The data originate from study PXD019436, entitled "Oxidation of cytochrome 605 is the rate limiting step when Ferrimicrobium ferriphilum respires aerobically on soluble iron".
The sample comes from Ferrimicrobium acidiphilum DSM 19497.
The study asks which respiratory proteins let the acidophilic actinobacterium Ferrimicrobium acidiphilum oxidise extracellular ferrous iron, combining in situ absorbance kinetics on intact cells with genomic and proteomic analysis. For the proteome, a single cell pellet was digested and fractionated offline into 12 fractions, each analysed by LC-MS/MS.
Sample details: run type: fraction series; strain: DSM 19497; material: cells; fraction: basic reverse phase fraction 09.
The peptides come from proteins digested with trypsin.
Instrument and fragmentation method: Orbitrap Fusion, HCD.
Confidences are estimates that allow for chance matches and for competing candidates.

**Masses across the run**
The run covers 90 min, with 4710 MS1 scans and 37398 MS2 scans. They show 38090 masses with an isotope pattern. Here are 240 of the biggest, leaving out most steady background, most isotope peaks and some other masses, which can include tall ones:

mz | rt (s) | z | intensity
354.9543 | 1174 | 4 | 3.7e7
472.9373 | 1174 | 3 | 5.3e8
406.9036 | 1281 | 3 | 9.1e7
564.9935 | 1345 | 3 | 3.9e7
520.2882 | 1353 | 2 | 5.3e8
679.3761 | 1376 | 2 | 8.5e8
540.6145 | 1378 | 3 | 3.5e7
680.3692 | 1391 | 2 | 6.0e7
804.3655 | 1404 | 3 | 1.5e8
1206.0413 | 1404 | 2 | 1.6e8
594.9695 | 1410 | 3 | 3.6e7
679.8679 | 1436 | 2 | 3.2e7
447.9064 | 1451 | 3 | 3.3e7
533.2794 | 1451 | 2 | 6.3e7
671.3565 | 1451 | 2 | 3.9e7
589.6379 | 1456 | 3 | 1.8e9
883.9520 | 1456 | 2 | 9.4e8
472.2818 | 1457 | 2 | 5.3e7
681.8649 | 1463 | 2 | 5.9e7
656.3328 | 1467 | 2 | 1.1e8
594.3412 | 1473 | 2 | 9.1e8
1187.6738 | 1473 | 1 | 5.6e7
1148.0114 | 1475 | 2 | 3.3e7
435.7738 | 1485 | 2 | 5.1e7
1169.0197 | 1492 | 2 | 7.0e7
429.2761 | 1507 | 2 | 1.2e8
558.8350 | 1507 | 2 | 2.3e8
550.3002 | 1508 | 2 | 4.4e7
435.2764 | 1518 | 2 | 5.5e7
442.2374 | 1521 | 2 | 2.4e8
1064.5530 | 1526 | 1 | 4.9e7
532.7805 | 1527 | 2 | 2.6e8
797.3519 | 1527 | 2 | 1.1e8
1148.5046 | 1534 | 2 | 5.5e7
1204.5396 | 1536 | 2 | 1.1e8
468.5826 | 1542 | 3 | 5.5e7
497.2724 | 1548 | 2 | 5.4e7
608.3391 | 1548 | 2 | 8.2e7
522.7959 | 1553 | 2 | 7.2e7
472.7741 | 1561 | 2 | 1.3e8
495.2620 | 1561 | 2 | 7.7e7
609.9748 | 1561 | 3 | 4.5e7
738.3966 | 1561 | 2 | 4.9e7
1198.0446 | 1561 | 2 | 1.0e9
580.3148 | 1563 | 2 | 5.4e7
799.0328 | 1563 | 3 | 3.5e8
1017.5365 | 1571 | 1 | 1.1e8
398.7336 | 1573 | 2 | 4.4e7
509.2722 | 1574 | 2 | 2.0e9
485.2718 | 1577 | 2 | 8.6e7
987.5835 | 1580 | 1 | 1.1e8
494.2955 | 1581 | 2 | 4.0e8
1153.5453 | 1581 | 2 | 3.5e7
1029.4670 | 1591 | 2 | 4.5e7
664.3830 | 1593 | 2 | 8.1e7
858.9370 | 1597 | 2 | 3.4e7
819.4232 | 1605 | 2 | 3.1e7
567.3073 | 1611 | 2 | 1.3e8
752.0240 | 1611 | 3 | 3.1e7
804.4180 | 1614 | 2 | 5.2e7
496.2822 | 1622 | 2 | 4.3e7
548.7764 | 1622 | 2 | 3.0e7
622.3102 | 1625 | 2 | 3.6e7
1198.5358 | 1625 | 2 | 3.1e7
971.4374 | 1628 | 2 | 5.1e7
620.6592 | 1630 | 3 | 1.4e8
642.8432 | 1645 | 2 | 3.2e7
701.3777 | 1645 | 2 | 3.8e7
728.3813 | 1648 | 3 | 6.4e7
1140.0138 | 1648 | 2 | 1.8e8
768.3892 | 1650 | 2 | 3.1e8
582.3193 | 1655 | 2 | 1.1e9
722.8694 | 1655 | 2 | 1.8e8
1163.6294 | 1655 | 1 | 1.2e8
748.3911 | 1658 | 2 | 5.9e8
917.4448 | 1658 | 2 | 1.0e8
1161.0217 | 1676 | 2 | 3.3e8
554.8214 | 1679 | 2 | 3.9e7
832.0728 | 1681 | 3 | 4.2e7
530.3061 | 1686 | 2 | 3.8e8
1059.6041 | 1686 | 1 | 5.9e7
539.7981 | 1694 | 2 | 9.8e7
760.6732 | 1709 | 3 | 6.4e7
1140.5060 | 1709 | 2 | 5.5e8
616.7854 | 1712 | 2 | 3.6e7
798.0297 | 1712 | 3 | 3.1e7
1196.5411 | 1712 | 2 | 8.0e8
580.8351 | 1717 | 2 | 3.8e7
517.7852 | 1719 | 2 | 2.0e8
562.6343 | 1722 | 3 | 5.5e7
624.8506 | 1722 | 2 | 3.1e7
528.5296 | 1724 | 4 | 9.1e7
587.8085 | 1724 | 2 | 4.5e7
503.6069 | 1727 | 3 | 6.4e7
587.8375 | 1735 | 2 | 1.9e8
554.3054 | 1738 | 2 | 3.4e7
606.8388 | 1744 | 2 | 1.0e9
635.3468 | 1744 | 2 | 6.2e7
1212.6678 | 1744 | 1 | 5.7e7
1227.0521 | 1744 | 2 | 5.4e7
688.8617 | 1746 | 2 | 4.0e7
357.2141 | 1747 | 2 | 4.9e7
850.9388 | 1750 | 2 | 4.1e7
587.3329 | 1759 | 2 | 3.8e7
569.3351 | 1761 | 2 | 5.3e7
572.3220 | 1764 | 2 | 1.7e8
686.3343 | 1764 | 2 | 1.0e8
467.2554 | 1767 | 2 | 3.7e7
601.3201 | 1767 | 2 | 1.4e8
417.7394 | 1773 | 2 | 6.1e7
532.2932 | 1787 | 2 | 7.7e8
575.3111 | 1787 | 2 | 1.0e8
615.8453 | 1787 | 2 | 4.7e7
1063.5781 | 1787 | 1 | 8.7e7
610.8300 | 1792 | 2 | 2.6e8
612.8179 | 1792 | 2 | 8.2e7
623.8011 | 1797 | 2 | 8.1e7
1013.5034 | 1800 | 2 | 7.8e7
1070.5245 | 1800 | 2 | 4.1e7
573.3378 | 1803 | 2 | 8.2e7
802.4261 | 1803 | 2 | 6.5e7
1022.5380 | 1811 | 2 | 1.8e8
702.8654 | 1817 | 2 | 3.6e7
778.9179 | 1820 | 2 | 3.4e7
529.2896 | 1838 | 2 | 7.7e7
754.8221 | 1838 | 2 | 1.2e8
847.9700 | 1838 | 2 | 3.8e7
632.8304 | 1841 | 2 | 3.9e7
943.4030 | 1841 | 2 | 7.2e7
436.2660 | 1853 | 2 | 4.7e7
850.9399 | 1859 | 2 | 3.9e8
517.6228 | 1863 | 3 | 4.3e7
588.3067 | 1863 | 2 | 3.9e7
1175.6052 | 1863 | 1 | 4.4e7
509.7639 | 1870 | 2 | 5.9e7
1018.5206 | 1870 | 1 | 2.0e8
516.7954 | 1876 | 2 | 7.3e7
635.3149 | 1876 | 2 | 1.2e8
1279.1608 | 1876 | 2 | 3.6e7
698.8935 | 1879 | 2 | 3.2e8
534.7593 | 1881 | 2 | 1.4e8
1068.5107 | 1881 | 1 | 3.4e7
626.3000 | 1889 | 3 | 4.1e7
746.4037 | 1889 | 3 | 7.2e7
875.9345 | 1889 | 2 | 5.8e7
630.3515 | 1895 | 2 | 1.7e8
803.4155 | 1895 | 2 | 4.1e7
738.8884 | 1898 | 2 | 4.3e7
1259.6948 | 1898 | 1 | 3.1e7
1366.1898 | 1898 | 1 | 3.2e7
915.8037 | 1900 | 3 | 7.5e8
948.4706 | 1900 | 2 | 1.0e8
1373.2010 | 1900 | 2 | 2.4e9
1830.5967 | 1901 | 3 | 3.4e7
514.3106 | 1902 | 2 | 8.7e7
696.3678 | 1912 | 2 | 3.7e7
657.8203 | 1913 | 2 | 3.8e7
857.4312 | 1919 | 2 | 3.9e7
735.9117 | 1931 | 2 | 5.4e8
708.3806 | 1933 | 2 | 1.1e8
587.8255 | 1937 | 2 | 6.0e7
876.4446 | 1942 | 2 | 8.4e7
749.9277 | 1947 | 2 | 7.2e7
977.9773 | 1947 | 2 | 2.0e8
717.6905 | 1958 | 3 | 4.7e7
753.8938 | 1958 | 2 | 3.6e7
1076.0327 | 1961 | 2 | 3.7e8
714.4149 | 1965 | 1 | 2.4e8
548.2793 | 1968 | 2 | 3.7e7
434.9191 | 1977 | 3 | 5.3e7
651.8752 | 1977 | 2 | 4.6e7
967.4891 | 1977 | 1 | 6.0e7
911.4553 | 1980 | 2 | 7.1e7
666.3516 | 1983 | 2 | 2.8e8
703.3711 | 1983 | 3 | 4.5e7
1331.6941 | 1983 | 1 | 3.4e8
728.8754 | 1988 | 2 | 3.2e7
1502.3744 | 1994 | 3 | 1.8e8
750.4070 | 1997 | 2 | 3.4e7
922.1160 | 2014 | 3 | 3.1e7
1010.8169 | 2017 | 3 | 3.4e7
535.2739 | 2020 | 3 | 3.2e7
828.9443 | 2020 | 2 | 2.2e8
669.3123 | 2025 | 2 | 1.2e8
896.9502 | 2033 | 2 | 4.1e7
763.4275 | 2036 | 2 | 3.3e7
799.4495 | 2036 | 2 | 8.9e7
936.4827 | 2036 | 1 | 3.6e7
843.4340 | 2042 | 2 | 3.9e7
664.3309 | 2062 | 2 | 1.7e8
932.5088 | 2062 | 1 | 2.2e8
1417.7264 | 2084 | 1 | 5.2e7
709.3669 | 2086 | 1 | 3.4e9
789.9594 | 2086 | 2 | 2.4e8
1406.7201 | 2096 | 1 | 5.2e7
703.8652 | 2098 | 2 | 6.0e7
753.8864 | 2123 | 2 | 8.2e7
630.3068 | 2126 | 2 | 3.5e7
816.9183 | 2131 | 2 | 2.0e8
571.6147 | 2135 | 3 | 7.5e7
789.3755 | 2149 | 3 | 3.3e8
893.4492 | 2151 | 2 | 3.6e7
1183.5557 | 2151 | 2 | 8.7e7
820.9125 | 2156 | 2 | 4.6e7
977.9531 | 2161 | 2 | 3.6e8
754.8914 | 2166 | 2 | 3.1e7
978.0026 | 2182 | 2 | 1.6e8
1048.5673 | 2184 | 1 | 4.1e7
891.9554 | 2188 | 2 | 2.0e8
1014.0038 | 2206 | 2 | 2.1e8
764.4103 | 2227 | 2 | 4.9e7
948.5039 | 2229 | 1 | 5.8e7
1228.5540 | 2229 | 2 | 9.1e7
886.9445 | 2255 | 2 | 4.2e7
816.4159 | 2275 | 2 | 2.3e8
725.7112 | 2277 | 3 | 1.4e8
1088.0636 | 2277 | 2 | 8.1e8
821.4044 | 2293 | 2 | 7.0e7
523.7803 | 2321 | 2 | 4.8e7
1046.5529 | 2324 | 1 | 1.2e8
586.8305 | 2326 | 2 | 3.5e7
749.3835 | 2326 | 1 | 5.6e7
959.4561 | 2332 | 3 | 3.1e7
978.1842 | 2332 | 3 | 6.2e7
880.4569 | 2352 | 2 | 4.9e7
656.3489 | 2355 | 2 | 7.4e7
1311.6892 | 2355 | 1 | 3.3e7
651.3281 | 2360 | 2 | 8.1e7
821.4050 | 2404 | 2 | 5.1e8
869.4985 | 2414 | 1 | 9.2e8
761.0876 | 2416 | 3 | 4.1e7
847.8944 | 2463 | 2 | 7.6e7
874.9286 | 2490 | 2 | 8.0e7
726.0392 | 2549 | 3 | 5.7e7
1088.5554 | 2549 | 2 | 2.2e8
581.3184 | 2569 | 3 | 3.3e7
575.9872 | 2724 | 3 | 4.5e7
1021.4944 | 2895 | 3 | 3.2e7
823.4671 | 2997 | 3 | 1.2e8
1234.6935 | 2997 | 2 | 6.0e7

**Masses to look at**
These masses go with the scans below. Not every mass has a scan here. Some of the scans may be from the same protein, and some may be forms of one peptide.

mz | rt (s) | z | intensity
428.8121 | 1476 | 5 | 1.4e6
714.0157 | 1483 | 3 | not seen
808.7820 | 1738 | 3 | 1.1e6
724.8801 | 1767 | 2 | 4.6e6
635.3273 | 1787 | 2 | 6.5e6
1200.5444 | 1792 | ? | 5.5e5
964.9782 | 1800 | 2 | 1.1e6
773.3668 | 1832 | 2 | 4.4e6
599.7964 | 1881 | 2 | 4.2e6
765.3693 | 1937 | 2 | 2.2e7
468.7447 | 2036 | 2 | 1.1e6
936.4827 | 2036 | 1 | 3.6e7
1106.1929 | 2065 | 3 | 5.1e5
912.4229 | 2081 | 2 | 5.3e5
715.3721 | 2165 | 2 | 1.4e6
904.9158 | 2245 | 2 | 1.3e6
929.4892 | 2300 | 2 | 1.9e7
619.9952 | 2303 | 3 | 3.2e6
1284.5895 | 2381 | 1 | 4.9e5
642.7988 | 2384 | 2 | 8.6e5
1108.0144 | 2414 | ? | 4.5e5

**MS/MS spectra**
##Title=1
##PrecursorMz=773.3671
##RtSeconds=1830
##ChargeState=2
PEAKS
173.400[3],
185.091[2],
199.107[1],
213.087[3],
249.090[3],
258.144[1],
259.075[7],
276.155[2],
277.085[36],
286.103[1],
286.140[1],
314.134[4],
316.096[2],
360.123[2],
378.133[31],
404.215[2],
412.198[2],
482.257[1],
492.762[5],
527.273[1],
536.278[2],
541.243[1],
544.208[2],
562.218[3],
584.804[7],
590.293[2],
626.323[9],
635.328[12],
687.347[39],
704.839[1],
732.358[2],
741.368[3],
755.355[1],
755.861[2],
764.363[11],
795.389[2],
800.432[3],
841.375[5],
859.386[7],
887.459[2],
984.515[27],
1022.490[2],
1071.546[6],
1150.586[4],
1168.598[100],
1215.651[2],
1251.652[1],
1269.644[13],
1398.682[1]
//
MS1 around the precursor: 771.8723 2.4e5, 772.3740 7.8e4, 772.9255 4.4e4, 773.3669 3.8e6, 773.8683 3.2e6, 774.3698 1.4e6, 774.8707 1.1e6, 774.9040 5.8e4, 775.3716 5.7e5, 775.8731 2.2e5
Fragment assignments: y2+ +EK = 276.155; y3+ +Q = 404.215; y4+ +W = 590.293; y5+ +P = 687.347; y6+ +L = 800.432; y7+ +S = 887.459; y8+ +P = 984.515; y8++ = 492.762; y9+ +S = 1071.546; y9++ = 536.278; y10+ +P = 1168.598; y10++ = 584.804; y11+ +T = 1269.644; y11++ = 635.328; y12+ +E = 1398.682; b2+ +M[+15.9949]E = 277.085; b3+ +T = 378.133; b5+ +PS = 562.218; b8+ +PSL = 859.386; y2-H2O+ = 258.144; y9-H2O++ = 527.273; y10-H2O+ = 1150.586; y11-H2O++ = 626.323; b2-CH4SO+ = 213.087; b2-H2O+ = 259.075; b3-CH4SO+ = 314.134; b3-H2O+ = 360.123; b5-H2O+ = 544.208; b8-CH4SO+ = 795.389; b8-H2O+ = 841.375; a2+ = 249.090; precursor-CH4SO++ = 741.368; precursor-H2O++ = 764.363; internal-PS = 185.091; internal-TP = 199.107; internal-TPS = 286.140; internal-PWQ = 412.198; internal-PSPSL = 482.257; internal-PWQE = 541.243
Match: M[+15.9949]ETPSPSLPWQEK (very strong)
Protein: Molybdopterin synthase catalytic subunit 1 (moaE1, A0A0D8FUN6)

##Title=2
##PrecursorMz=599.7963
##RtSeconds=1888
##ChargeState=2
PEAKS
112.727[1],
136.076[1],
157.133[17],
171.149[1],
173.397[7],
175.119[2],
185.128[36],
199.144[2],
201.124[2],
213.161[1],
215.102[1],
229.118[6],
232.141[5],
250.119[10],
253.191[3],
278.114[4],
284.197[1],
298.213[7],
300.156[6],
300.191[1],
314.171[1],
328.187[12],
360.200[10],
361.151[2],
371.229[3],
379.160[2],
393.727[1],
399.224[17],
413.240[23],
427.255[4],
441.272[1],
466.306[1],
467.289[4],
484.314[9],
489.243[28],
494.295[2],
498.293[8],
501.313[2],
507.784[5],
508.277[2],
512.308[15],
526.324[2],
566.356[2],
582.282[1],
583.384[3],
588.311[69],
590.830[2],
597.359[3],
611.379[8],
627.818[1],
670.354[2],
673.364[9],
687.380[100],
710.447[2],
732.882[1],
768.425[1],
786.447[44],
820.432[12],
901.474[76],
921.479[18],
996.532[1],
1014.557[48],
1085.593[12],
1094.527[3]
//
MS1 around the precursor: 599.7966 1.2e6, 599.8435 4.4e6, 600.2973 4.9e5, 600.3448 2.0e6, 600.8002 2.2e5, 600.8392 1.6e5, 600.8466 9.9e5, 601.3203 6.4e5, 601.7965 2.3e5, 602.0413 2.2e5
Fragment assignments: y1+ +R = 175.119; y4+ +LNV = 501.313; y6+ +GD = 673.364; y7+ +F = 820.432; y8+ +T = 921.479; b2+ +NY = 278.114; b3+ +T = 379.160; b3-H2O+ = 361.151; a2+ = 250.119; Y immonium = 136.076
Match: NYTFGDLNVR (strong)
Protein: Leucine--tRNA ligase (leuS, A0A0D8FV22)
Further peaks fit a co-eluting peptide: LALDVVVEQGR/2 at m/z 599.84, with b2+ = 185.128; y2+ = 232.141; b3+ = 298.213; y3+ = 360.200; b4+ = 413.240; y4+ = 489.243; b5+ = 512.308; y5+ = 588.311; b6+ = 611.379; y6+ = 687.380; b7+ = 710.447; y7+ = 786.447; y8+ = 901.474; y9+ = 1014.557; y10+ = 1085.593

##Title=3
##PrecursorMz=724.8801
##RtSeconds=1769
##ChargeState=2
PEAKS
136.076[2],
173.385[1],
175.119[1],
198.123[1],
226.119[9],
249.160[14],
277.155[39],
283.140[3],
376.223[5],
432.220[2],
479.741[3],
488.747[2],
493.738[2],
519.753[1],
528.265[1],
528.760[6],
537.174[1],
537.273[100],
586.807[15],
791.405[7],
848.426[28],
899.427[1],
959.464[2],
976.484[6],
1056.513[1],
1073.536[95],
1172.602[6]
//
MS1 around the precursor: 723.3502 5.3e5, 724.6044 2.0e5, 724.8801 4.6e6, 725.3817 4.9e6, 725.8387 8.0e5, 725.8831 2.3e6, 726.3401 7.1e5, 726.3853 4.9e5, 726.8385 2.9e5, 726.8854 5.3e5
Fragment assignments: y1+ +R = 175.119; y3+ +QE = 432.220; y6+ +PYV = 791.405; y7+ +G = 848.426; y8+ +Q = 976.484; y8++ = 488.747; y9+ +P = 1073.536; y9++ = 537.273; y10+ +V = 1172.602; y10++ = 586.807; b2+ +YL = 277.155; b3+ +V = 376.223; y8-NH3+ = 959.464; y8-H2O++ = 479.741; y9-NH3+ = 1056.513; y9-H2O++ = 528.265; y9-NH3++ = 528.760; a2+ = 249.160; internal-PQ-CO = 198.123; internal-PQ = 226.119; internal-PQG = 283.140; Y immonium = 136.076
Match: YLVPQGPYVQER (very strong)
Protein: Cytochrome bc1 complex Rieske iron-sulfur subunit (aioB, A0A0D8FXA0)

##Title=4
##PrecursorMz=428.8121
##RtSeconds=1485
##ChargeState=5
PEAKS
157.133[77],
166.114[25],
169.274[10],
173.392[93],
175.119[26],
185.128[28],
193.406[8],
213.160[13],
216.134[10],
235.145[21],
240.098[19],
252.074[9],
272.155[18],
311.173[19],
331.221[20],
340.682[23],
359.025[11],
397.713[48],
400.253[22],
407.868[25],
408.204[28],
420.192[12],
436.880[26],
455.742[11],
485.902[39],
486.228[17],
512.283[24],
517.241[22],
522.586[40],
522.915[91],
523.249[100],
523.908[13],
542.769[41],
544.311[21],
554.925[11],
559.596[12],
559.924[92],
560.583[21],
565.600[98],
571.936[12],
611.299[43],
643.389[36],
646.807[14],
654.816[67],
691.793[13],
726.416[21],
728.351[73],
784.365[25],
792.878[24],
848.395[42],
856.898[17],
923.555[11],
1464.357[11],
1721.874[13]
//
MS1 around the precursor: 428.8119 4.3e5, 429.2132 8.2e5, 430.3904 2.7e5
Fragment assignments: y1+ +R = 175.119; y2+ +R = 331.221; y2++ = 166.114; y4++ +PD = 272.155; y5++ +H = 340.682; y8++ +FQE = 542.769; y9++ +H = 611.299; y9+++ = 407.868; y10++ +S = 654.816; y10+++ = 436.880; y11++ +F = 728.351; y11+++ = 485.902; y12++ +Q[+0.9840] = 792.878; y13++ +Q = 856.898; b2+ +AL = 185.128; b15+++ = 565.600; y12-NH3++ = 784.365; y13-NH3++ = 848.395; b4-H2O+ = 311.173; a2+ = 157.133; y9+++ isotope = 408.204
Match: ALSGVQQ[+0.9840]FSHFQEHPDRR (moderate); else ALSGVQ[+0.9840]QFSHFQEHPDRR (very weak)
Positional isomers that this scan does not fully resolve.
Protein: ER-bound oxygenase mpaB/mpaB'/Rubber oxygenase catalytic domain-containing protein (FEAC_25090, A0A0D8FU16)

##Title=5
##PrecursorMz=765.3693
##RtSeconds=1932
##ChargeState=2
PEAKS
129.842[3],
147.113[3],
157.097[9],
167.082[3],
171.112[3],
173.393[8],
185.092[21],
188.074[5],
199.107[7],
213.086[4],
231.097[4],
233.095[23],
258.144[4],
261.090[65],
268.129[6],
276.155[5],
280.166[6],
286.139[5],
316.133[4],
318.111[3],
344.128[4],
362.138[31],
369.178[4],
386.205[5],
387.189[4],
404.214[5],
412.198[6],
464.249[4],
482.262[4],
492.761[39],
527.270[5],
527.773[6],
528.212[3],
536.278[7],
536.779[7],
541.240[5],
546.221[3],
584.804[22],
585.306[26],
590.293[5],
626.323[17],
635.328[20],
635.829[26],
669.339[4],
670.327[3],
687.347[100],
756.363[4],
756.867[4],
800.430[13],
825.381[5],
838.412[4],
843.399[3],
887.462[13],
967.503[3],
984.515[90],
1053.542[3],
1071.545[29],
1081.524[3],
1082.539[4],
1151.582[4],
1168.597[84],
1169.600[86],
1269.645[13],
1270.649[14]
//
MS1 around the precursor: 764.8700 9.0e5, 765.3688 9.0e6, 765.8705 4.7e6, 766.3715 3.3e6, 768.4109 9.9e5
Compared with scan 1, the neutral mass is about 16.00 Da lighter. The peaks in common include that scan's y8+, y8++, y9+, y9++, y10+, y10++, y11+ and y11++. Shifted by that mass: scan 1's b2+ to 261.090, b3+ to 362.138, b5+ to 546.221, b8+ to 843.399.
Fragment assignments: y1+ +K = 147.113; y2+ +E = 276.155; y3+ +Q = 404.214; y4+ +W = 590.293; y5+ +P = 687.347; y6+ +L = 800.430; y7+ +S = 887.462; y8+ +P = 984.515; y8++ = 492.761; y9+ +S = 1071.545; y9++ = 536.278; y10+ +P = 1168.597; y10++ = 584.804; y11+ +T = 1269.645; y11++ = 635.328; b2+ +ME = 261.090; b3+ +T = 362.138; b5+ +PS = 546.221; b8+ +PSL = 843.399; y2-H2O+ = 258.144; y3-H2O+ = 386.205; y3-NH3+ = 387.189; y5-H2O+ = 669.339; y9-H2O+ = 1053.542; y9-H2O++ = 527.270; y10-NH3+ = 1151.582; y11-H2O++ = 626.323; b3-H2O+ = 344.128; b5-H2O+ = 528.212; b8-H2O+ = 825.381; a2+ = 233.095; precursor-H2O++ = 756.363; internal-PS-CO = 157.097; internal-PS-H2O = 167.082; internal-TP-CO = 171.112; internal-PS = 185.092; internal-TP = 199.107; internal-ET-H2O = 213.086; internal-ET = 231.097; internal-TPS-H2O = 268.129; internal-TPS = 286.139; internal-PSPS = 369.178; internal-PWQ = 412.198; internal-PSPSL = 482.262; internal-PWQE = 541.240; y9-H2O++ isotope = 527.773; y9++ isotope = 536.779; y10++ isotope = 585.306; y11++ isotope = 635.829; precursor-H2O++ isotope = 756.867; y10+ isotope = 1169.600; y11+ isotope = 1270.649
Match: METPSPSLPWQEK (very strong)
Protein: Molybdopterin synthase catalytic subunit 1 (moaE1, A0A0D8FUN6)

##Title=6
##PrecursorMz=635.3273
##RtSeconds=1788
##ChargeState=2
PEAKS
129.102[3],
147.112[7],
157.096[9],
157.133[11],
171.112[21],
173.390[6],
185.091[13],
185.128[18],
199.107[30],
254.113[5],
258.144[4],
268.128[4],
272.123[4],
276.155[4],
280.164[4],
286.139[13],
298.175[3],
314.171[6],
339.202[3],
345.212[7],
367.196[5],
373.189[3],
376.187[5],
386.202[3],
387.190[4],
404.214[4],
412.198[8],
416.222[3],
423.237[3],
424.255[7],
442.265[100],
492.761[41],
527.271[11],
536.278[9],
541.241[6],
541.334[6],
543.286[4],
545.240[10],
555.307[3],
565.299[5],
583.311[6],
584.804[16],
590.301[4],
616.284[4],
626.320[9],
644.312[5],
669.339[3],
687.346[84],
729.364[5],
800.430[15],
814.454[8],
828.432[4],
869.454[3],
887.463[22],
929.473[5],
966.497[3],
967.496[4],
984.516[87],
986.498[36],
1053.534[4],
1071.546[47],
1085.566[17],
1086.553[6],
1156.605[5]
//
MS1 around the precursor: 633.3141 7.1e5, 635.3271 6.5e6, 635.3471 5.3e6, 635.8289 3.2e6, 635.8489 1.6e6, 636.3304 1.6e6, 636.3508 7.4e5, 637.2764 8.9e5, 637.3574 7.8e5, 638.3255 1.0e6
Relative to scan 5, the neutral mass is about 260.08 Da lighter. Shared peaks include scan 5's y5+, y6+, y7+, y8+, y8++, y9+, y9++ and y10++. Moved by the same mass: scan 5's b5+ to 286.139 (b3+ here), b8+ to 583.311 (b6+ here).
Fragment assignments: y1+ +K = 147.112; y2+ +E = 276.155; y3+ +Q = 404.214; y5+ +PW = 687.346; y6+ +L = 800.430; y7+ +S = 887.463; y8+ +P = 984.516; y8++ = 492.761; y9+ +S = 1071.546; y9++ = 536.278; y10++ +P = 584.804; b2+ +TP = 199.107; b3+ +S = 286.139; b6+ +PSL = 583.311; y1-H2O+ = 129.102; y3-H2O+ = 386.202; y3-NH3+ = 387.190; y5-H2O+ = 669.339; y7-H2O+ = 869.454; y8-H2O+ = 966.497; y8-NH3+ = 967.496; y9-H2O+ = 1053.534; y9-H2O++ = 527.271; b3-H2O+ = 268.128; b6-H2O+ = 565.299; a2+ = 171.112; a3+ = 258.144; precursor-H2O++ = 626.320; internal-PS-CO = 157.096; internal-PS = 185.091; internal-SPS-H2O = 254.113; internal-SPS = 272.123; internal-PSL-H2O = 280.164; internal-PSL = 298.175; internal-PWQ = 412.198; internal-PWQE = 541.241
Match: TPSPSLPWQEK (very strong)
Protein: Molybdopterin synthase catalytic subunit 1 (moaE1, A0A0D8FUN6)

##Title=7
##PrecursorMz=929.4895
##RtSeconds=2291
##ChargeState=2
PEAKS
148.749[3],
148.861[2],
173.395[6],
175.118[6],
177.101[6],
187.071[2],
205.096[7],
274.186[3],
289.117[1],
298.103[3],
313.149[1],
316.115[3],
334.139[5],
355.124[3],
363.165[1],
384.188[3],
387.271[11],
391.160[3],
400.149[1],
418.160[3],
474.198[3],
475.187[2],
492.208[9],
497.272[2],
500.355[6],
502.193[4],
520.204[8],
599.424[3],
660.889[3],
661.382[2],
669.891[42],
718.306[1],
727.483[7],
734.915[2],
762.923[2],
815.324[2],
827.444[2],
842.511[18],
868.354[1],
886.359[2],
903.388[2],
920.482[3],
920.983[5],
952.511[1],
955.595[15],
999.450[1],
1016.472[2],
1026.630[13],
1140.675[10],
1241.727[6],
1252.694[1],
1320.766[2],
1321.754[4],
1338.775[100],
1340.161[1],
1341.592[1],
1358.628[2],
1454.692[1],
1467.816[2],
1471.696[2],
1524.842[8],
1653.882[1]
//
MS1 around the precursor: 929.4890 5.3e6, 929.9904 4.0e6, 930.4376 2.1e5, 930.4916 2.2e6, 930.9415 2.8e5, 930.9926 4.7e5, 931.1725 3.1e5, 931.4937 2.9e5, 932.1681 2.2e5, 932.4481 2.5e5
Fragment assignments: y1+ +R = 175.118; y2+ +V = 274.186; y3+ +L = 387.271; y4+ +I = 500.355; y5+ +V = 599.424; y6+ +Q = 727.483; y7+ +D = 842.511; y8+ +I = 955.595; y9+ +A = 1026.630; y10+ +N = 1140.675; y11+ +T = 1241.727; y12+ +P = 1338.775; y12++ = 669.891; y13+ +E = 1467.816; y14+ +G = 1524.842; y14++ = 762.923; y15+ +E = 1653.882; y15++ = 827.444; b2+ +GF = 205.096; b3+ +E = 334.139; b4+ +G = 391.160; b5+ +E = 520.204; b7+ +PT = 718.306; b9+ +NA = 903.388; b10+ +I = 1016.472; b13+ +DQV = 1358.628; b14+ +I = 1471.696; y12-H2O+ = 1320.766; y12-NH3+ = 1321.754; y12-H2O++ = 660.889; y12-NH3++ = 661.382; b5-H2O+ = 502.193; b8-NH3+ = 815.324; b9-NH3+ = 886.359; b10-NH3+ = 999.450; b13-NH3+ = 1341.592; b14-NH3+ = 1454.692; a2+ = 177.101; a4+ = 363.165; a5+ = 492.208; precursor-H2O++ = 920.482; precursor-NH3++ = 920.983; internal-EG = 187.071; internal-EGE-H2O = 298.103; internal-PTN = 313.149; internal-EGE = 316.115; internal-PTNA = 384.188; internal-PTNAI = 497.272
Match: GFEGEPTNAIDQVILVR (very strong)
Protein: Cytochrome bc1 complex Rieske iron-sulfur subunit (aioB, A0A0D8FXA0)

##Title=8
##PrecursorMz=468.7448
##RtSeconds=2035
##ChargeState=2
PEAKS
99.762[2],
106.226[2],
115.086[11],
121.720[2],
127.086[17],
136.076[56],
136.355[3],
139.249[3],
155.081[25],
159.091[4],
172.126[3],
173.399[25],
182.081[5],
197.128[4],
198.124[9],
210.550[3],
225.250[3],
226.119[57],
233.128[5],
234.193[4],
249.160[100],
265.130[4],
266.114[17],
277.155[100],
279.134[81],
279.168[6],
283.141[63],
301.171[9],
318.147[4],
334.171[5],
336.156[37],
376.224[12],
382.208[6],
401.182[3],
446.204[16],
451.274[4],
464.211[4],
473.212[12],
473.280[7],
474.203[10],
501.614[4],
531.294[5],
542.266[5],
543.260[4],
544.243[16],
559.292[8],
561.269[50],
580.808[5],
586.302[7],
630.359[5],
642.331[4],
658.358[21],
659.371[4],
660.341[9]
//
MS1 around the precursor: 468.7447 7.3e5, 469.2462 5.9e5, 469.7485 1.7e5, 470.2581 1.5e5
Relative to scan 3, the neutral mass is about 512.27 Da lighter. The peaks in common include scan 3's b2+ and b3+. Moved by the same mass: that scan's y6+ to 279.134 (y2+ here), y7+ to 336.156 (y3+ here), y8+ to 464.211 (y4+ here), y9+ to 561.269 (y5+ here), y10+ to 660.341 (y6+ here).
Fragment assignments: y1+ +Y = 182.081; y2+ +P = 279.134; y3+ +G = 336.156; y4+ +Q = 464.211; y5+ +P = 561.269; y6+ +V = 660.341; b2+ +YL = 277.155; b3+ +V = 376.224; b4+ +P = 473.280; b6+ +QG = 658.358; y3-H2O+ = 318.147; y4-H2O+ = 446.204; y5-NH3+ = 544.243; a2+ = 249.160; a6+ = 630.359; internal-GP-CO = 127.086; internal-GP = 155.081; internal-VP = 197.128; internal-PQ-CO = 198.124; internal-PQ = 226.119; internal-PQG = 283.141; internal-VPQG = 382.208; Y immonium = 136.076
Match: YLVPQGPY (very strong)
Protein: Cytochrome bc1 complex Rieske iron-sulfur subunit (aioB, A0A0D8FXA0)

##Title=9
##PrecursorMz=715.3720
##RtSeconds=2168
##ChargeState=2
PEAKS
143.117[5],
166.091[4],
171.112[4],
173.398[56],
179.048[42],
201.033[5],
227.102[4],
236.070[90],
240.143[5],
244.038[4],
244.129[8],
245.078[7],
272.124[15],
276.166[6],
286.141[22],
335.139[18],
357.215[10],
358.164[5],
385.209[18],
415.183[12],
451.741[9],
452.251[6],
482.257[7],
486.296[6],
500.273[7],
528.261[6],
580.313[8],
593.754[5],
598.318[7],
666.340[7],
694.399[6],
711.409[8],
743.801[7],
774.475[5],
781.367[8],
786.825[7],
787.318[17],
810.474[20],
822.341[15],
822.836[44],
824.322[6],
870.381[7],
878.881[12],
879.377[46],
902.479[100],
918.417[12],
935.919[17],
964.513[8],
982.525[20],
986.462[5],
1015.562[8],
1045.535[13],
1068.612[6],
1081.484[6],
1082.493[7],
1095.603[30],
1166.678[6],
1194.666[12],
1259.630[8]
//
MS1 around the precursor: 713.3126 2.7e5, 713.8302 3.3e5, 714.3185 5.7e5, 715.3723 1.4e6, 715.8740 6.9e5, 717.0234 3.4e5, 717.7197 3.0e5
Fragment assignments: y1+ +C[+57.0215] = 179.048; y2+ +G = 236.070; y3+ +V = 335.139; y11+ = 1045.535; b3+ +VGE = 286.141; b4+ +V = 385.209; b5+ +P = 482.257; b11+ = 982.525; b12+ +L = 1095.603; b13+ +V = 1194.666; b11-H2O+ = 964.513; a4+ = 357.215; a13+ = 1166.678
Match: VGEVPVGASSVLVGC[+57.0215] (very strong)
Protein: Molybdopterin synthase catalytic subunit 1 (moaE1, A0A0D8FUN6)

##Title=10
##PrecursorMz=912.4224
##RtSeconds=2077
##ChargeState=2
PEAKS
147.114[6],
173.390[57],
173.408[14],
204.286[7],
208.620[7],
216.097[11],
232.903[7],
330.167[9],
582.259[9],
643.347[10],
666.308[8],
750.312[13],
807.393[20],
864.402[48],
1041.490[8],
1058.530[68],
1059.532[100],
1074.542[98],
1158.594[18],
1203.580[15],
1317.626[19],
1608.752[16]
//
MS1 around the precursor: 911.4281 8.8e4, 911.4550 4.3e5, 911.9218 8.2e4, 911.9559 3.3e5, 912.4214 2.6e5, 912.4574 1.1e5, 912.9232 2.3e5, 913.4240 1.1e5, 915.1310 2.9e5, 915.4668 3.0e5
Fragment assignments: y6+ = 807.393; y7+ +G = 864.402; y9+ +PI = 1074.542; y10+ +E = 1203.580; y11+ +N = 1317.626; y14+ +SGF = 1608.752; b2+ +SQ = 216.097; b7+ = 750.312
Match: SQSGFNEPIGP[+15.9949]GFWER (very weak); else SQSGFNEPIGPGFW[+15.9949]ER (very weak)
Positional isomers that this scan does not fully resolve.
Protein: Cytochrome bc1 complex Rieske iron-sulfur subunit (aioB, A0A0D8FXA0), if the peptide is right

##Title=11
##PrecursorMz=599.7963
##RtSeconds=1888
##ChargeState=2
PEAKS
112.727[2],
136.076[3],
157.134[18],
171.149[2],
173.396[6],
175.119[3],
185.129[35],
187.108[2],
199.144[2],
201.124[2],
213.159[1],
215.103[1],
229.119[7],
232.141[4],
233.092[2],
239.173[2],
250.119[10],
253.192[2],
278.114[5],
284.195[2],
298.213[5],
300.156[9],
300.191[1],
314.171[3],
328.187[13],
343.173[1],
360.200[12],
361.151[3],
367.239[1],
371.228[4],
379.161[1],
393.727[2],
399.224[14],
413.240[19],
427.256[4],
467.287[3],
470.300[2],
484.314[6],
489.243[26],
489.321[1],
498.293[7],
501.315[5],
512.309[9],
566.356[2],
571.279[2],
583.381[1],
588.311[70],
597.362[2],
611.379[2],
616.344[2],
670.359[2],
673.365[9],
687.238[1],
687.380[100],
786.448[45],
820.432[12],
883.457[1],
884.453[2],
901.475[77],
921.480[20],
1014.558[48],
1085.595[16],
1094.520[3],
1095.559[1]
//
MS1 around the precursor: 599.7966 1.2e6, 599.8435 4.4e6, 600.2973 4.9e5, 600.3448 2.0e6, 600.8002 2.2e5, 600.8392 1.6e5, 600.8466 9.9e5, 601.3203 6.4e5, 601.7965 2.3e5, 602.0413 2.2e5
Same precursor as scan 2 and at about the same time. The peaks in common include scan 2's b2+, b3+, y1+, y4+, y6+, y7+ and y8+.
Fragment assignments: y1+ +R = 175.119; y4+ +LNV = 501.315; y5+ +D = 616.344; y6+ +G = 673.365; y7+ +F = 820.432; y8+ +T = 921.480; b2+ +NY = 278.114; b3+ +T = 379.161; b3-H2O+ = 361.151; a2+ = 250.119; Y immonium = 136.076
Match: NYTFGDLNVR (strong)
Protein: Leucine--tRNA ligase (leuS, A0A0D8FV22)
Further peaks fit a co-eluting peptide: LALDVVVEQGR/2 at m/z 599.84, with b2+ = 185.129; y2+ = 232.141; b3+ = 298.213; y3+ = 360.200; b4+ = 413.240; y4+ = 489.243; b5+ = 512.309; y5+ = 588.311; b6+ = 611.379; y6+ = 687.380; y7+ = 786.448; y8+ = 901.475; y9+ = 1014.558; y10+ = 1085.595

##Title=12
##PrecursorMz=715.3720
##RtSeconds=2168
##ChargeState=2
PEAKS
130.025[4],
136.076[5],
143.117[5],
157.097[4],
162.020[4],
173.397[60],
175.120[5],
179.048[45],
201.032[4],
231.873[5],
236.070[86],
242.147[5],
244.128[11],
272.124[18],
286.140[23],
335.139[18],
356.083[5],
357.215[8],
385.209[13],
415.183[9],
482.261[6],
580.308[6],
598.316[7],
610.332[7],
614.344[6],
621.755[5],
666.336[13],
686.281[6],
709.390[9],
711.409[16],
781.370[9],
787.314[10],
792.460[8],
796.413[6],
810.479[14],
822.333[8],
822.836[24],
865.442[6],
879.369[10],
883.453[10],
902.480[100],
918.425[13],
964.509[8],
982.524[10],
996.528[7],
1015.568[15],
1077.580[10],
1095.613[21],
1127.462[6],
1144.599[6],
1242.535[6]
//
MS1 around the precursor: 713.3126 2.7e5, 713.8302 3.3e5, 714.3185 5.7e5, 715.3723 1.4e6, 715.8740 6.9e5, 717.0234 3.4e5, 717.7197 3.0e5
The same precursor as scan 9 and at about the same time. Recurring here: scan 9's b3+, b4+, b5+, b11+, b12+, y1+, y2+ and y3+.
Fragment assignments: y1+ +C[+57.0215] = 179.048; y2+ +G = 236.070; y3+ +V = 335.139; y12+ = 1144.599; b2+ +VG = 157.097; b3+ +E = 286.140; b4+ +V = 385.209; b5+ +P = 482.261; b8+ +VGA = 709.390; b9+ +S = 796.413; b10+ +S = 883.453; b11+ +V = 982.524; b12+ +L = 1095.613; b10-H2O+ = 865.442; b11-H2O+ = 964.509; a4+ = 357.215
Match: VGEVPVGASSVLVGC[+57.0215] (very strong)
Protein: Molybdopterin synthase catalytic subunit 1 (moaE1, A0A0D8FUN6)

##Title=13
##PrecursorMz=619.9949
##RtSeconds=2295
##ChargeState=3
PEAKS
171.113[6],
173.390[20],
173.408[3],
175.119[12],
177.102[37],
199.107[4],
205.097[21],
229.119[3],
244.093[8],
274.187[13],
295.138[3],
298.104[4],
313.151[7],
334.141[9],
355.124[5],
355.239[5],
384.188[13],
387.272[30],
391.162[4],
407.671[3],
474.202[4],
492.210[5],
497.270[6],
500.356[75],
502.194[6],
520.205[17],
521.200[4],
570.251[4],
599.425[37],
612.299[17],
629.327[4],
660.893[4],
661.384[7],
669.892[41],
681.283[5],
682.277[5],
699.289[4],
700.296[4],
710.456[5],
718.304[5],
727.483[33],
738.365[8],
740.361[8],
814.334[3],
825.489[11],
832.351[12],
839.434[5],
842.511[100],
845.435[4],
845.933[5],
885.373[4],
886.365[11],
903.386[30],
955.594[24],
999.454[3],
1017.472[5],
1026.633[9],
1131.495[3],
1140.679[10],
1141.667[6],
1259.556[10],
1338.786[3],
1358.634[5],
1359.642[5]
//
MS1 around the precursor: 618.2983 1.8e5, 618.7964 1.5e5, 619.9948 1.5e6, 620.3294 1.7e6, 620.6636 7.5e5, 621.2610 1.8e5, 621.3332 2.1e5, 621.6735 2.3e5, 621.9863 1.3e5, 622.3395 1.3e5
Same neutral mass as scan 7, in a different charge state and at about the same time. Recurring here: that scan's y5+, y6+, y7+, y8+, y9+, y10+, y12+ and y12++.
Fragment assignments: y1+ +R = 175.119; y2+ +V = 274.187; y3+ +L = 387.272; y4+ +I = 500.356; y5+ +V = 599.425; y6+ +Q = 727.483; y7+ +D = 842.511; y8+ +I = 955.594; y9+ +A = 1026.633; y10+ +N = 1140.679; y12+ +PT = 1338.786; y12++ = 669.892; b2+ +GF = 205.097; b3+ +E = 334.141; b4+ +G = 391.162; b5+ +E = 520.205; b7+ +PT = 718.304; b8+ +N = 832.351; b9+ +A = 903.386; b11+ +ID = 1131.495; b12+ +Q = 1259.556; b13+ +V = 1358.634; y6-NH3+ = 710.456; y7-NH3+ = 825.489; y12-NH3++ = 661.384; b5-H2O+ = 502.194; b7-H2O+ = 700.296; b8-H2O+ = 814.334; b9-H2O+ = 885.373; b9-NH3+ = 886.365; a2+ = 177.102; a5+ = 492.210; internal-PT-CO = 171.113; internal-PT = 199.107; internal-ID = 229.119; internal-DQ = 244.093; internal-PTN-H2O = 295.138; internal-PTN = 313.151; internal-PTNA = 384.188; internal-PTNAI = 497.270; internal-PTNAID = 612.299; b13+ isotope = 1359.642
Match: GFEGEPTNAIDQVILVR (very strong)
Protein: Cytochrome bc1 complex Rieske iron-sulfur subunit (aioB, A0A0D8FXA0)

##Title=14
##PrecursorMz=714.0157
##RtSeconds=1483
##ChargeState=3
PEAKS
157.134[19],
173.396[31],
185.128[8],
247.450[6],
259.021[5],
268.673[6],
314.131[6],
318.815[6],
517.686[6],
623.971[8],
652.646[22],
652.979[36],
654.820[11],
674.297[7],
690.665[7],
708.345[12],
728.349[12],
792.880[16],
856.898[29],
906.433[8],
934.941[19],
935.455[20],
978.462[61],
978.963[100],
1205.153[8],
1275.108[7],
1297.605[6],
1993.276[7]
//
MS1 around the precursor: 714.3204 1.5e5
Fragment assignments: y10++ = 654.820; y11++ +F = 728.349; y12++ +Q[+0.9840] = 792.880; y13++ +Q = 856.898; y14++ +V = 906.433; y15++ +G = 934.941; y16++ +S = 978.462; y16+++ = 652.646; b2+ +AL = 185.128; a2+ = 157.134; precursor-NH3+++ = 708.345; y16+++ isotope = 652.979; y16++ isotope = 978.963
Match: ALSGVQQ[+0.9840]FSHFQEHPDRR (moderate); else ALSGVQ[+0.9840]QFSHFQEHPDRR (very weak)
Positional isomers that this scan does not fully resolve.
Protein: ER-bound oxygenase mpaB/mpaB'/Rubber oxygenase catalytic domain-containing protein (FEAC_25090, A0A0D8FU16)

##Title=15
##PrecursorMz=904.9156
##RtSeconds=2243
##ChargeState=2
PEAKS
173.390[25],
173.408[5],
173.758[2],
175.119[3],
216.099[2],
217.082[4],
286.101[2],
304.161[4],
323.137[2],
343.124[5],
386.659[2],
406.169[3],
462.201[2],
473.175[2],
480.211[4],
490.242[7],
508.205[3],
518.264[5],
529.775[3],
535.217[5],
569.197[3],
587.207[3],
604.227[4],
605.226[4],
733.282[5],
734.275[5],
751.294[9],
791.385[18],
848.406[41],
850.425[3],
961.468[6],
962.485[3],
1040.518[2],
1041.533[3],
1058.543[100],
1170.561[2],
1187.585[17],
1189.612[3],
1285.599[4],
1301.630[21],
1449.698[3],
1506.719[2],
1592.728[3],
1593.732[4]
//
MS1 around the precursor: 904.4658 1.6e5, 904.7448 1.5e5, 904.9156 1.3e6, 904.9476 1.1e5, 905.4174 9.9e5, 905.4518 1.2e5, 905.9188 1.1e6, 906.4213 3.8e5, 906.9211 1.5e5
Fragment assignments: y1+ +R = 175.119; y2+ +E = 304.161; y3+ +W = 490.242; y6+ +PGF = 791.385; y7+ +G = 848.406; y9+ +PI = 1058.543; y9++ = 529.775; y10+ +E = 1187.585; y11+ +N = 1301.630; b2+ +SQ[+0.9840] = 217.082; b5+ +SGF = 508.205; b7+ +NE = 751.294; y10-NH3+ = 1170.561; b3-H2O+ = 286.101; b4-H2O+ = 343.124; b6-NH3+ = 605.226; b7-H2O+ = 733.282; a5+ = 480.211
Match: SQ[+0.9840]SGFNEPIGPGFWER (strong)
Protein: Cytochrome bc1 complex Rieske iron-sulfur subunit (aioB, A0A0D8FXA0)

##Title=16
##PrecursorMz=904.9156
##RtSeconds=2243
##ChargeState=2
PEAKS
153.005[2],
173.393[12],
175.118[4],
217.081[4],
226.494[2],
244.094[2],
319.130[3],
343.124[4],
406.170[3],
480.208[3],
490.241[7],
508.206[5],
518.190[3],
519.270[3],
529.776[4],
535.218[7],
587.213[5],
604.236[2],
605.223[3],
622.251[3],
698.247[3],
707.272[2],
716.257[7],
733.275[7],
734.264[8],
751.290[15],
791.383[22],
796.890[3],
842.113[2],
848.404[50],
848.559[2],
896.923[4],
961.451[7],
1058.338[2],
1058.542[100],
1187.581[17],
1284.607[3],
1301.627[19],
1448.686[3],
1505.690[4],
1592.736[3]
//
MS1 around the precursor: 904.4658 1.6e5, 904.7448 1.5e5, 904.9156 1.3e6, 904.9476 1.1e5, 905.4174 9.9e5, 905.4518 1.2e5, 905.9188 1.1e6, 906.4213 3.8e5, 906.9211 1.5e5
Same precursor as scan 15 and at about the same time. Shared peaks include scan 15's y1+, y3+, y6+, y7+, y9+, y9++, y10+ and y11+.
Fragment assignments: y1+ +R = 175.118; y3+ +WE = 490.241; y6+ +PGF = 791.383; y7+ +G = 848.404; y9+ +PI = 1058.542; y9++ = 529.776; y10+ +E = 1187.581; y11+ +N = 1301.627; y12+ +F = 1448.686; y14+ +SG = 1592.736; y14++ = 796.890; b2+ +SQ[+0.9840] = 217.081; b5+ +SGF = 508.206; b6+ +N = 622.251; b7+ +E = 751.290; b14+ = 1505.690; y11-NH3+ = 1284.607; b4-H2O+ = 343.124; b6-H2O+ = 604.236; b6-NH3+ = 605.223; b7-H2O+ = 733.275; b7-NH3+ = 734.264; a5+ = 480.208; internal-NE = 244.094; internal-SGFN = 406.170
Match: SQ[+0.9840]SGFNEPIGPGFWER (very strong)
Protein: Cytochrome bc1 complex Rieske iron-sulfur subunit (aioB, A0A0D8FXA0)

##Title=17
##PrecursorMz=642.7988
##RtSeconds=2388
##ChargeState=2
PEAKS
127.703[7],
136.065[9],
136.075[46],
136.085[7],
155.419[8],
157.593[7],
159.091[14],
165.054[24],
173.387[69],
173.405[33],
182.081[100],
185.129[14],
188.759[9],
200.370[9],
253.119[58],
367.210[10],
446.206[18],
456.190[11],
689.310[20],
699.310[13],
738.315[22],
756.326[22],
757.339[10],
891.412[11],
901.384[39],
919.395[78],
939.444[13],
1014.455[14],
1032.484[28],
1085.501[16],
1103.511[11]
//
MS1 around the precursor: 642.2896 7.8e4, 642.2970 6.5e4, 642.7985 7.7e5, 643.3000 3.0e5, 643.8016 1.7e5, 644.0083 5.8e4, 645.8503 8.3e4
Fragment assignments: y1+ +Y = 182.081; y2+ +A = 253.119; b6+ = 699.310; b7+ +G = 756.326; b8+ +Y = 919.395; b9+ +L = 1032.484; b10+ +A = 1103.511; b4-H2O+ = 456.190; b7-H2O+ = 738.315; b8-H2O+ = 901.384; b10-H2O+ = 1085.501; internal-LA = 185.129; internal-PQGY = 446.206; Y immonium = 136.075; W immonium = 159.091
Match: ETWGPQGYLAY (very strong)
Protein: Cytochrome bc1 complex Rieske iron-sulfur subunit (aioB, A0A0D8FXA0)

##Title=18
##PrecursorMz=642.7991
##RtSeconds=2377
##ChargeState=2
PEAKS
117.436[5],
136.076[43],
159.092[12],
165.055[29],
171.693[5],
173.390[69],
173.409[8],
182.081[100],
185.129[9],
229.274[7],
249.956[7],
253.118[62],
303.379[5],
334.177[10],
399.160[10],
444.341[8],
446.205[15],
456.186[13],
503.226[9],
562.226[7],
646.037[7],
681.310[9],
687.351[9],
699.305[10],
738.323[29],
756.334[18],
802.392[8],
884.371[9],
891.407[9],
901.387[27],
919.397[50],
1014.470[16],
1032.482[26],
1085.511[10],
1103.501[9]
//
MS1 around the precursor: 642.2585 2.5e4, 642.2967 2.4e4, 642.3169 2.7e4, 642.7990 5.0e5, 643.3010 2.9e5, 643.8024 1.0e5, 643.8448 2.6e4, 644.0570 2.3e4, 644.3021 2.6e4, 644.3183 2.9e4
Same precursor as scan 17 and at about the same time. Shared peaks include scan 17's b6+, b7+, b8+, b9+, b10+, y1+ and y2+.
Fragment assignments: y1+ +Y = 182.081; y2+ +A = 253.118; b6+ = 699.305; b7+ +G = 756.334; b8+ +Y = 919.397; b9+ +L = 1032.482; b10+ +A = 1103.501; b3-H2O+ = 399.160; b4-H2O+ = 456.186; b6-H2O+ = 681.310; b7-H2O+ = 738.323; b8-H2O+ = 901.387; b9-H2O+ = 1014.470; b10-H2O+ = 1085.511; internal-LA = 185.129; internal-GYL = 334.177; internal-PQGY = 446.205; Y immonium = 136.076; W immonium = 159.092
Match: ETWGPQGYLAY (very strong)
Protein: Cytochrome bc1 complex Rieske iron-sulfur subunit (aioB, A0A0D8FXA0)

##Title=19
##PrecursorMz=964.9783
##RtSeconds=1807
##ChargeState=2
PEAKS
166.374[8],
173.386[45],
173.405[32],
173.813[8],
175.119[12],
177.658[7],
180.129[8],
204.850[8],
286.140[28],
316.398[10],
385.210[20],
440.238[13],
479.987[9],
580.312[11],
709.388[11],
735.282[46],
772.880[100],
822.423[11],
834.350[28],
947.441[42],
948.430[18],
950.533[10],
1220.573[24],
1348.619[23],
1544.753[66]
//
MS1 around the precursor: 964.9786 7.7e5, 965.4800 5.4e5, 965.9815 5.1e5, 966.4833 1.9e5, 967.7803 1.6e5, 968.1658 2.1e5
Fragment assignments: y1+ +R = 175.119; y4+ +AGH = 440.238; y7+ +GC[+47.9847]S = 735.282; y8+ +V = 834.350; y9+ +L = 947.441; y12+ +SSV = 1220.573; y14+ +GA = 1348.619; y16+ +PV = 1544.753; y16++ = 772.880; y17++ +V = 822.423; b3+ +VGE = 286.140; b4+ +V = 385.210; b8+ = 709.388
Match: VGEVPVGASSVLVGC[+47.9847]SAGHR (weak)
Protein: Molybdopterin synthase catalytic subunit 1 (moaE1, A0A0D8FUN6), if the peptide is right

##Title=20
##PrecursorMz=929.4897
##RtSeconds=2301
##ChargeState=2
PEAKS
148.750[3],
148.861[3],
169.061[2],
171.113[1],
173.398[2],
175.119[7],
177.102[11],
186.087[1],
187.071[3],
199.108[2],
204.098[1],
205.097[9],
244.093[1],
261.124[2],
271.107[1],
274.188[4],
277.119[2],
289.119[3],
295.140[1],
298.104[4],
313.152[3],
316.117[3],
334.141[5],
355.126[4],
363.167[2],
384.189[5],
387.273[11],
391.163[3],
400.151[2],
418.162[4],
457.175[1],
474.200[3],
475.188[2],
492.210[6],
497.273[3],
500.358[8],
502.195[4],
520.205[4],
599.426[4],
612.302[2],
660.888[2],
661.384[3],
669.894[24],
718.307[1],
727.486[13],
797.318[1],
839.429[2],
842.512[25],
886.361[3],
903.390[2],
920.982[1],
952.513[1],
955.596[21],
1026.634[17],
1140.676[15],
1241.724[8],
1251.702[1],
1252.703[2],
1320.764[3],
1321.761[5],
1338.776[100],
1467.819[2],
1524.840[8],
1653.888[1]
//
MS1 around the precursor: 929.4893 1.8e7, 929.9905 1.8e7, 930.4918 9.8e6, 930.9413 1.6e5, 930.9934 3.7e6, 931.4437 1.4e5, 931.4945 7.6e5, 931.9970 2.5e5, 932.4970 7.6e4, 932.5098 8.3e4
Same precursor as scan 7 and at about the same time. Shared peaks include scan 7's y9+, y10+, y11+, y12+, y12++, y13+, y14+ and y15+.
Fragment assignments: y1+ +R = 175.119; y2+ +V = 274.188; y3+ +L = 387.273; y4+ +I = 500.358; y5+ +V = 599.426; y6+ +Q = 727.486; y7+ +D = 842.512; y8+ +I = 955.596; y9+ +A = 1026.634; y10+ +N = 1140.676; y11+ +T = 1241.724; y12+ +P = 1338.776; y12++ = 669.894; y13+ +E = 1467.819; y14+ +G = 1524.840; y15+ +E = 1653.888; b2+ +GF = 205.097; b3+ +E = 334.141; b4+ +G = 391.163; b5+ +E = 520.205; b7+ +PT = 718.307; b9+ +NA = 903.390; y12-H2O+ = 1320.764; y12-NH3+ = 1321.761; y12-H2O++ = 660.888; y12-NH3++ = 661.384; b5-H2O+ = 502.195; b9-NH3+ = 886.361; a2+ = 177.102; a4+ = 363.167; a5+ = 492.210; precursor-NH3++ = 920.982; internal-EG-H2O = 169.061; internal-PT-CO = 171.113; internal-NA = 186.087; internal-EG = 187.071; internal-PT = 199.108; internal-DQ = 244.093; internal-FE = 277.119; internal-PTN-H2O = 295.140; internal-EGE-H2O = 298.104; internal-PTN = 313.152; internal-EGE = 316.117; internal-PTNA = 384.189; internal-PTNAI = 497.273; internal-PTNAID = 612.302
Match: GFEGEPTNAIDQVILVR (very strong)
Protein: Cytochrome bc1 complex Rieske iron-sulfur subunit (aioB, A0A0D8FXA0)

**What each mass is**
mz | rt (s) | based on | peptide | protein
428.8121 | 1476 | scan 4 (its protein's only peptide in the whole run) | ALSGVQQ[+0.9840]FSHFQEHPDRR (site uncertain) | ER-bound oxygenase mpaB/mpaB'/Rubber oxygenase catalytic domain-containing protein (A0A0D8FU16) (rests on one peptide)
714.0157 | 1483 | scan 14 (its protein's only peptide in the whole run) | ALSGVQQ[+0.9840]FSHFQEHPDRR (site uncertain) | ER-bound oxygenase mpaB/mpaB'/Rubber oxygenase catalytic domain-containing protein (A0A0D8FU16) (rests on one peptide)
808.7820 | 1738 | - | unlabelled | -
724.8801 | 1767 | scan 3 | YLVPQGPYVQER | aioB
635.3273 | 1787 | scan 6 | TPSPSLPWQEK | moaE1
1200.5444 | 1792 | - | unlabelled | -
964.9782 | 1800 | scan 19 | VGEVPVGASSVLVGC[+47.9847]SAGHR (only a guess) | moaE1, if the peptide is right
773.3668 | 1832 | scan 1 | M[+15.9949]ETPSPSLPWQEK | moaE1
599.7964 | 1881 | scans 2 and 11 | NYTFGDLNVR | leuS
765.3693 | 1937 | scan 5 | METPSPSLPWQEK | moaE1
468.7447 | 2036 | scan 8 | YLVPQGPY | aioB
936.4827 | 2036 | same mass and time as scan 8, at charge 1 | YLVPQGPY | aioB
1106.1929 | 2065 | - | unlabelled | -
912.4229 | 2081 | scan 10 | SQSGFNEPIGP[+15.9949]GFWER (only a guess) | aioB, if the peptide is right
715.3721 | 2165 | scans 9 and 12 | VGEVPVGASSVLVGC[+57.0215] | moaE1
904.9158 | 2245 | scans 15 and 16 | SQ[+0.9840]SGFNEPIGPGFWER | aioB
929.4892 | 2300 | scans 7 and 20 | GFEGEPTNAIDQVILVR | aioB
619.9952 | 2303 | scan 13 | GFEGEPTNAIDQVILVR | aioB
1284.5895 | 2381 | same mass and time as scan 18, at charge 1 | ETWGPQGYLAY | aioB
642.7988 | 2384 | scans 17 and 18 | ETWGPQGYLAY | aioB
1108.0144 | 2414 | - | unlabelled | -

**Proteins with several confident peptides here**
- Scans 1, 5, 6, 9 and 12: 3 peptides of Molybdopterin synthase catalytic subunit 1 (moaE1, A0A0D8FUN6). These scans cover residues 1-13 and 99-113 of its 169 residues. Scan 19 may belong here too.
- Scans 3, 7, 8, 13, 15, 16, 17, 18 and 20: 5 peptides of Cytochrome bc1 complex Rieske iron-sulfur subunit (aioB, A0A0D8FXA0). These scans cover residues 72-83, 180-196, 209-219 and 281-296 of its 298 residues. Scan 10 may belong here too.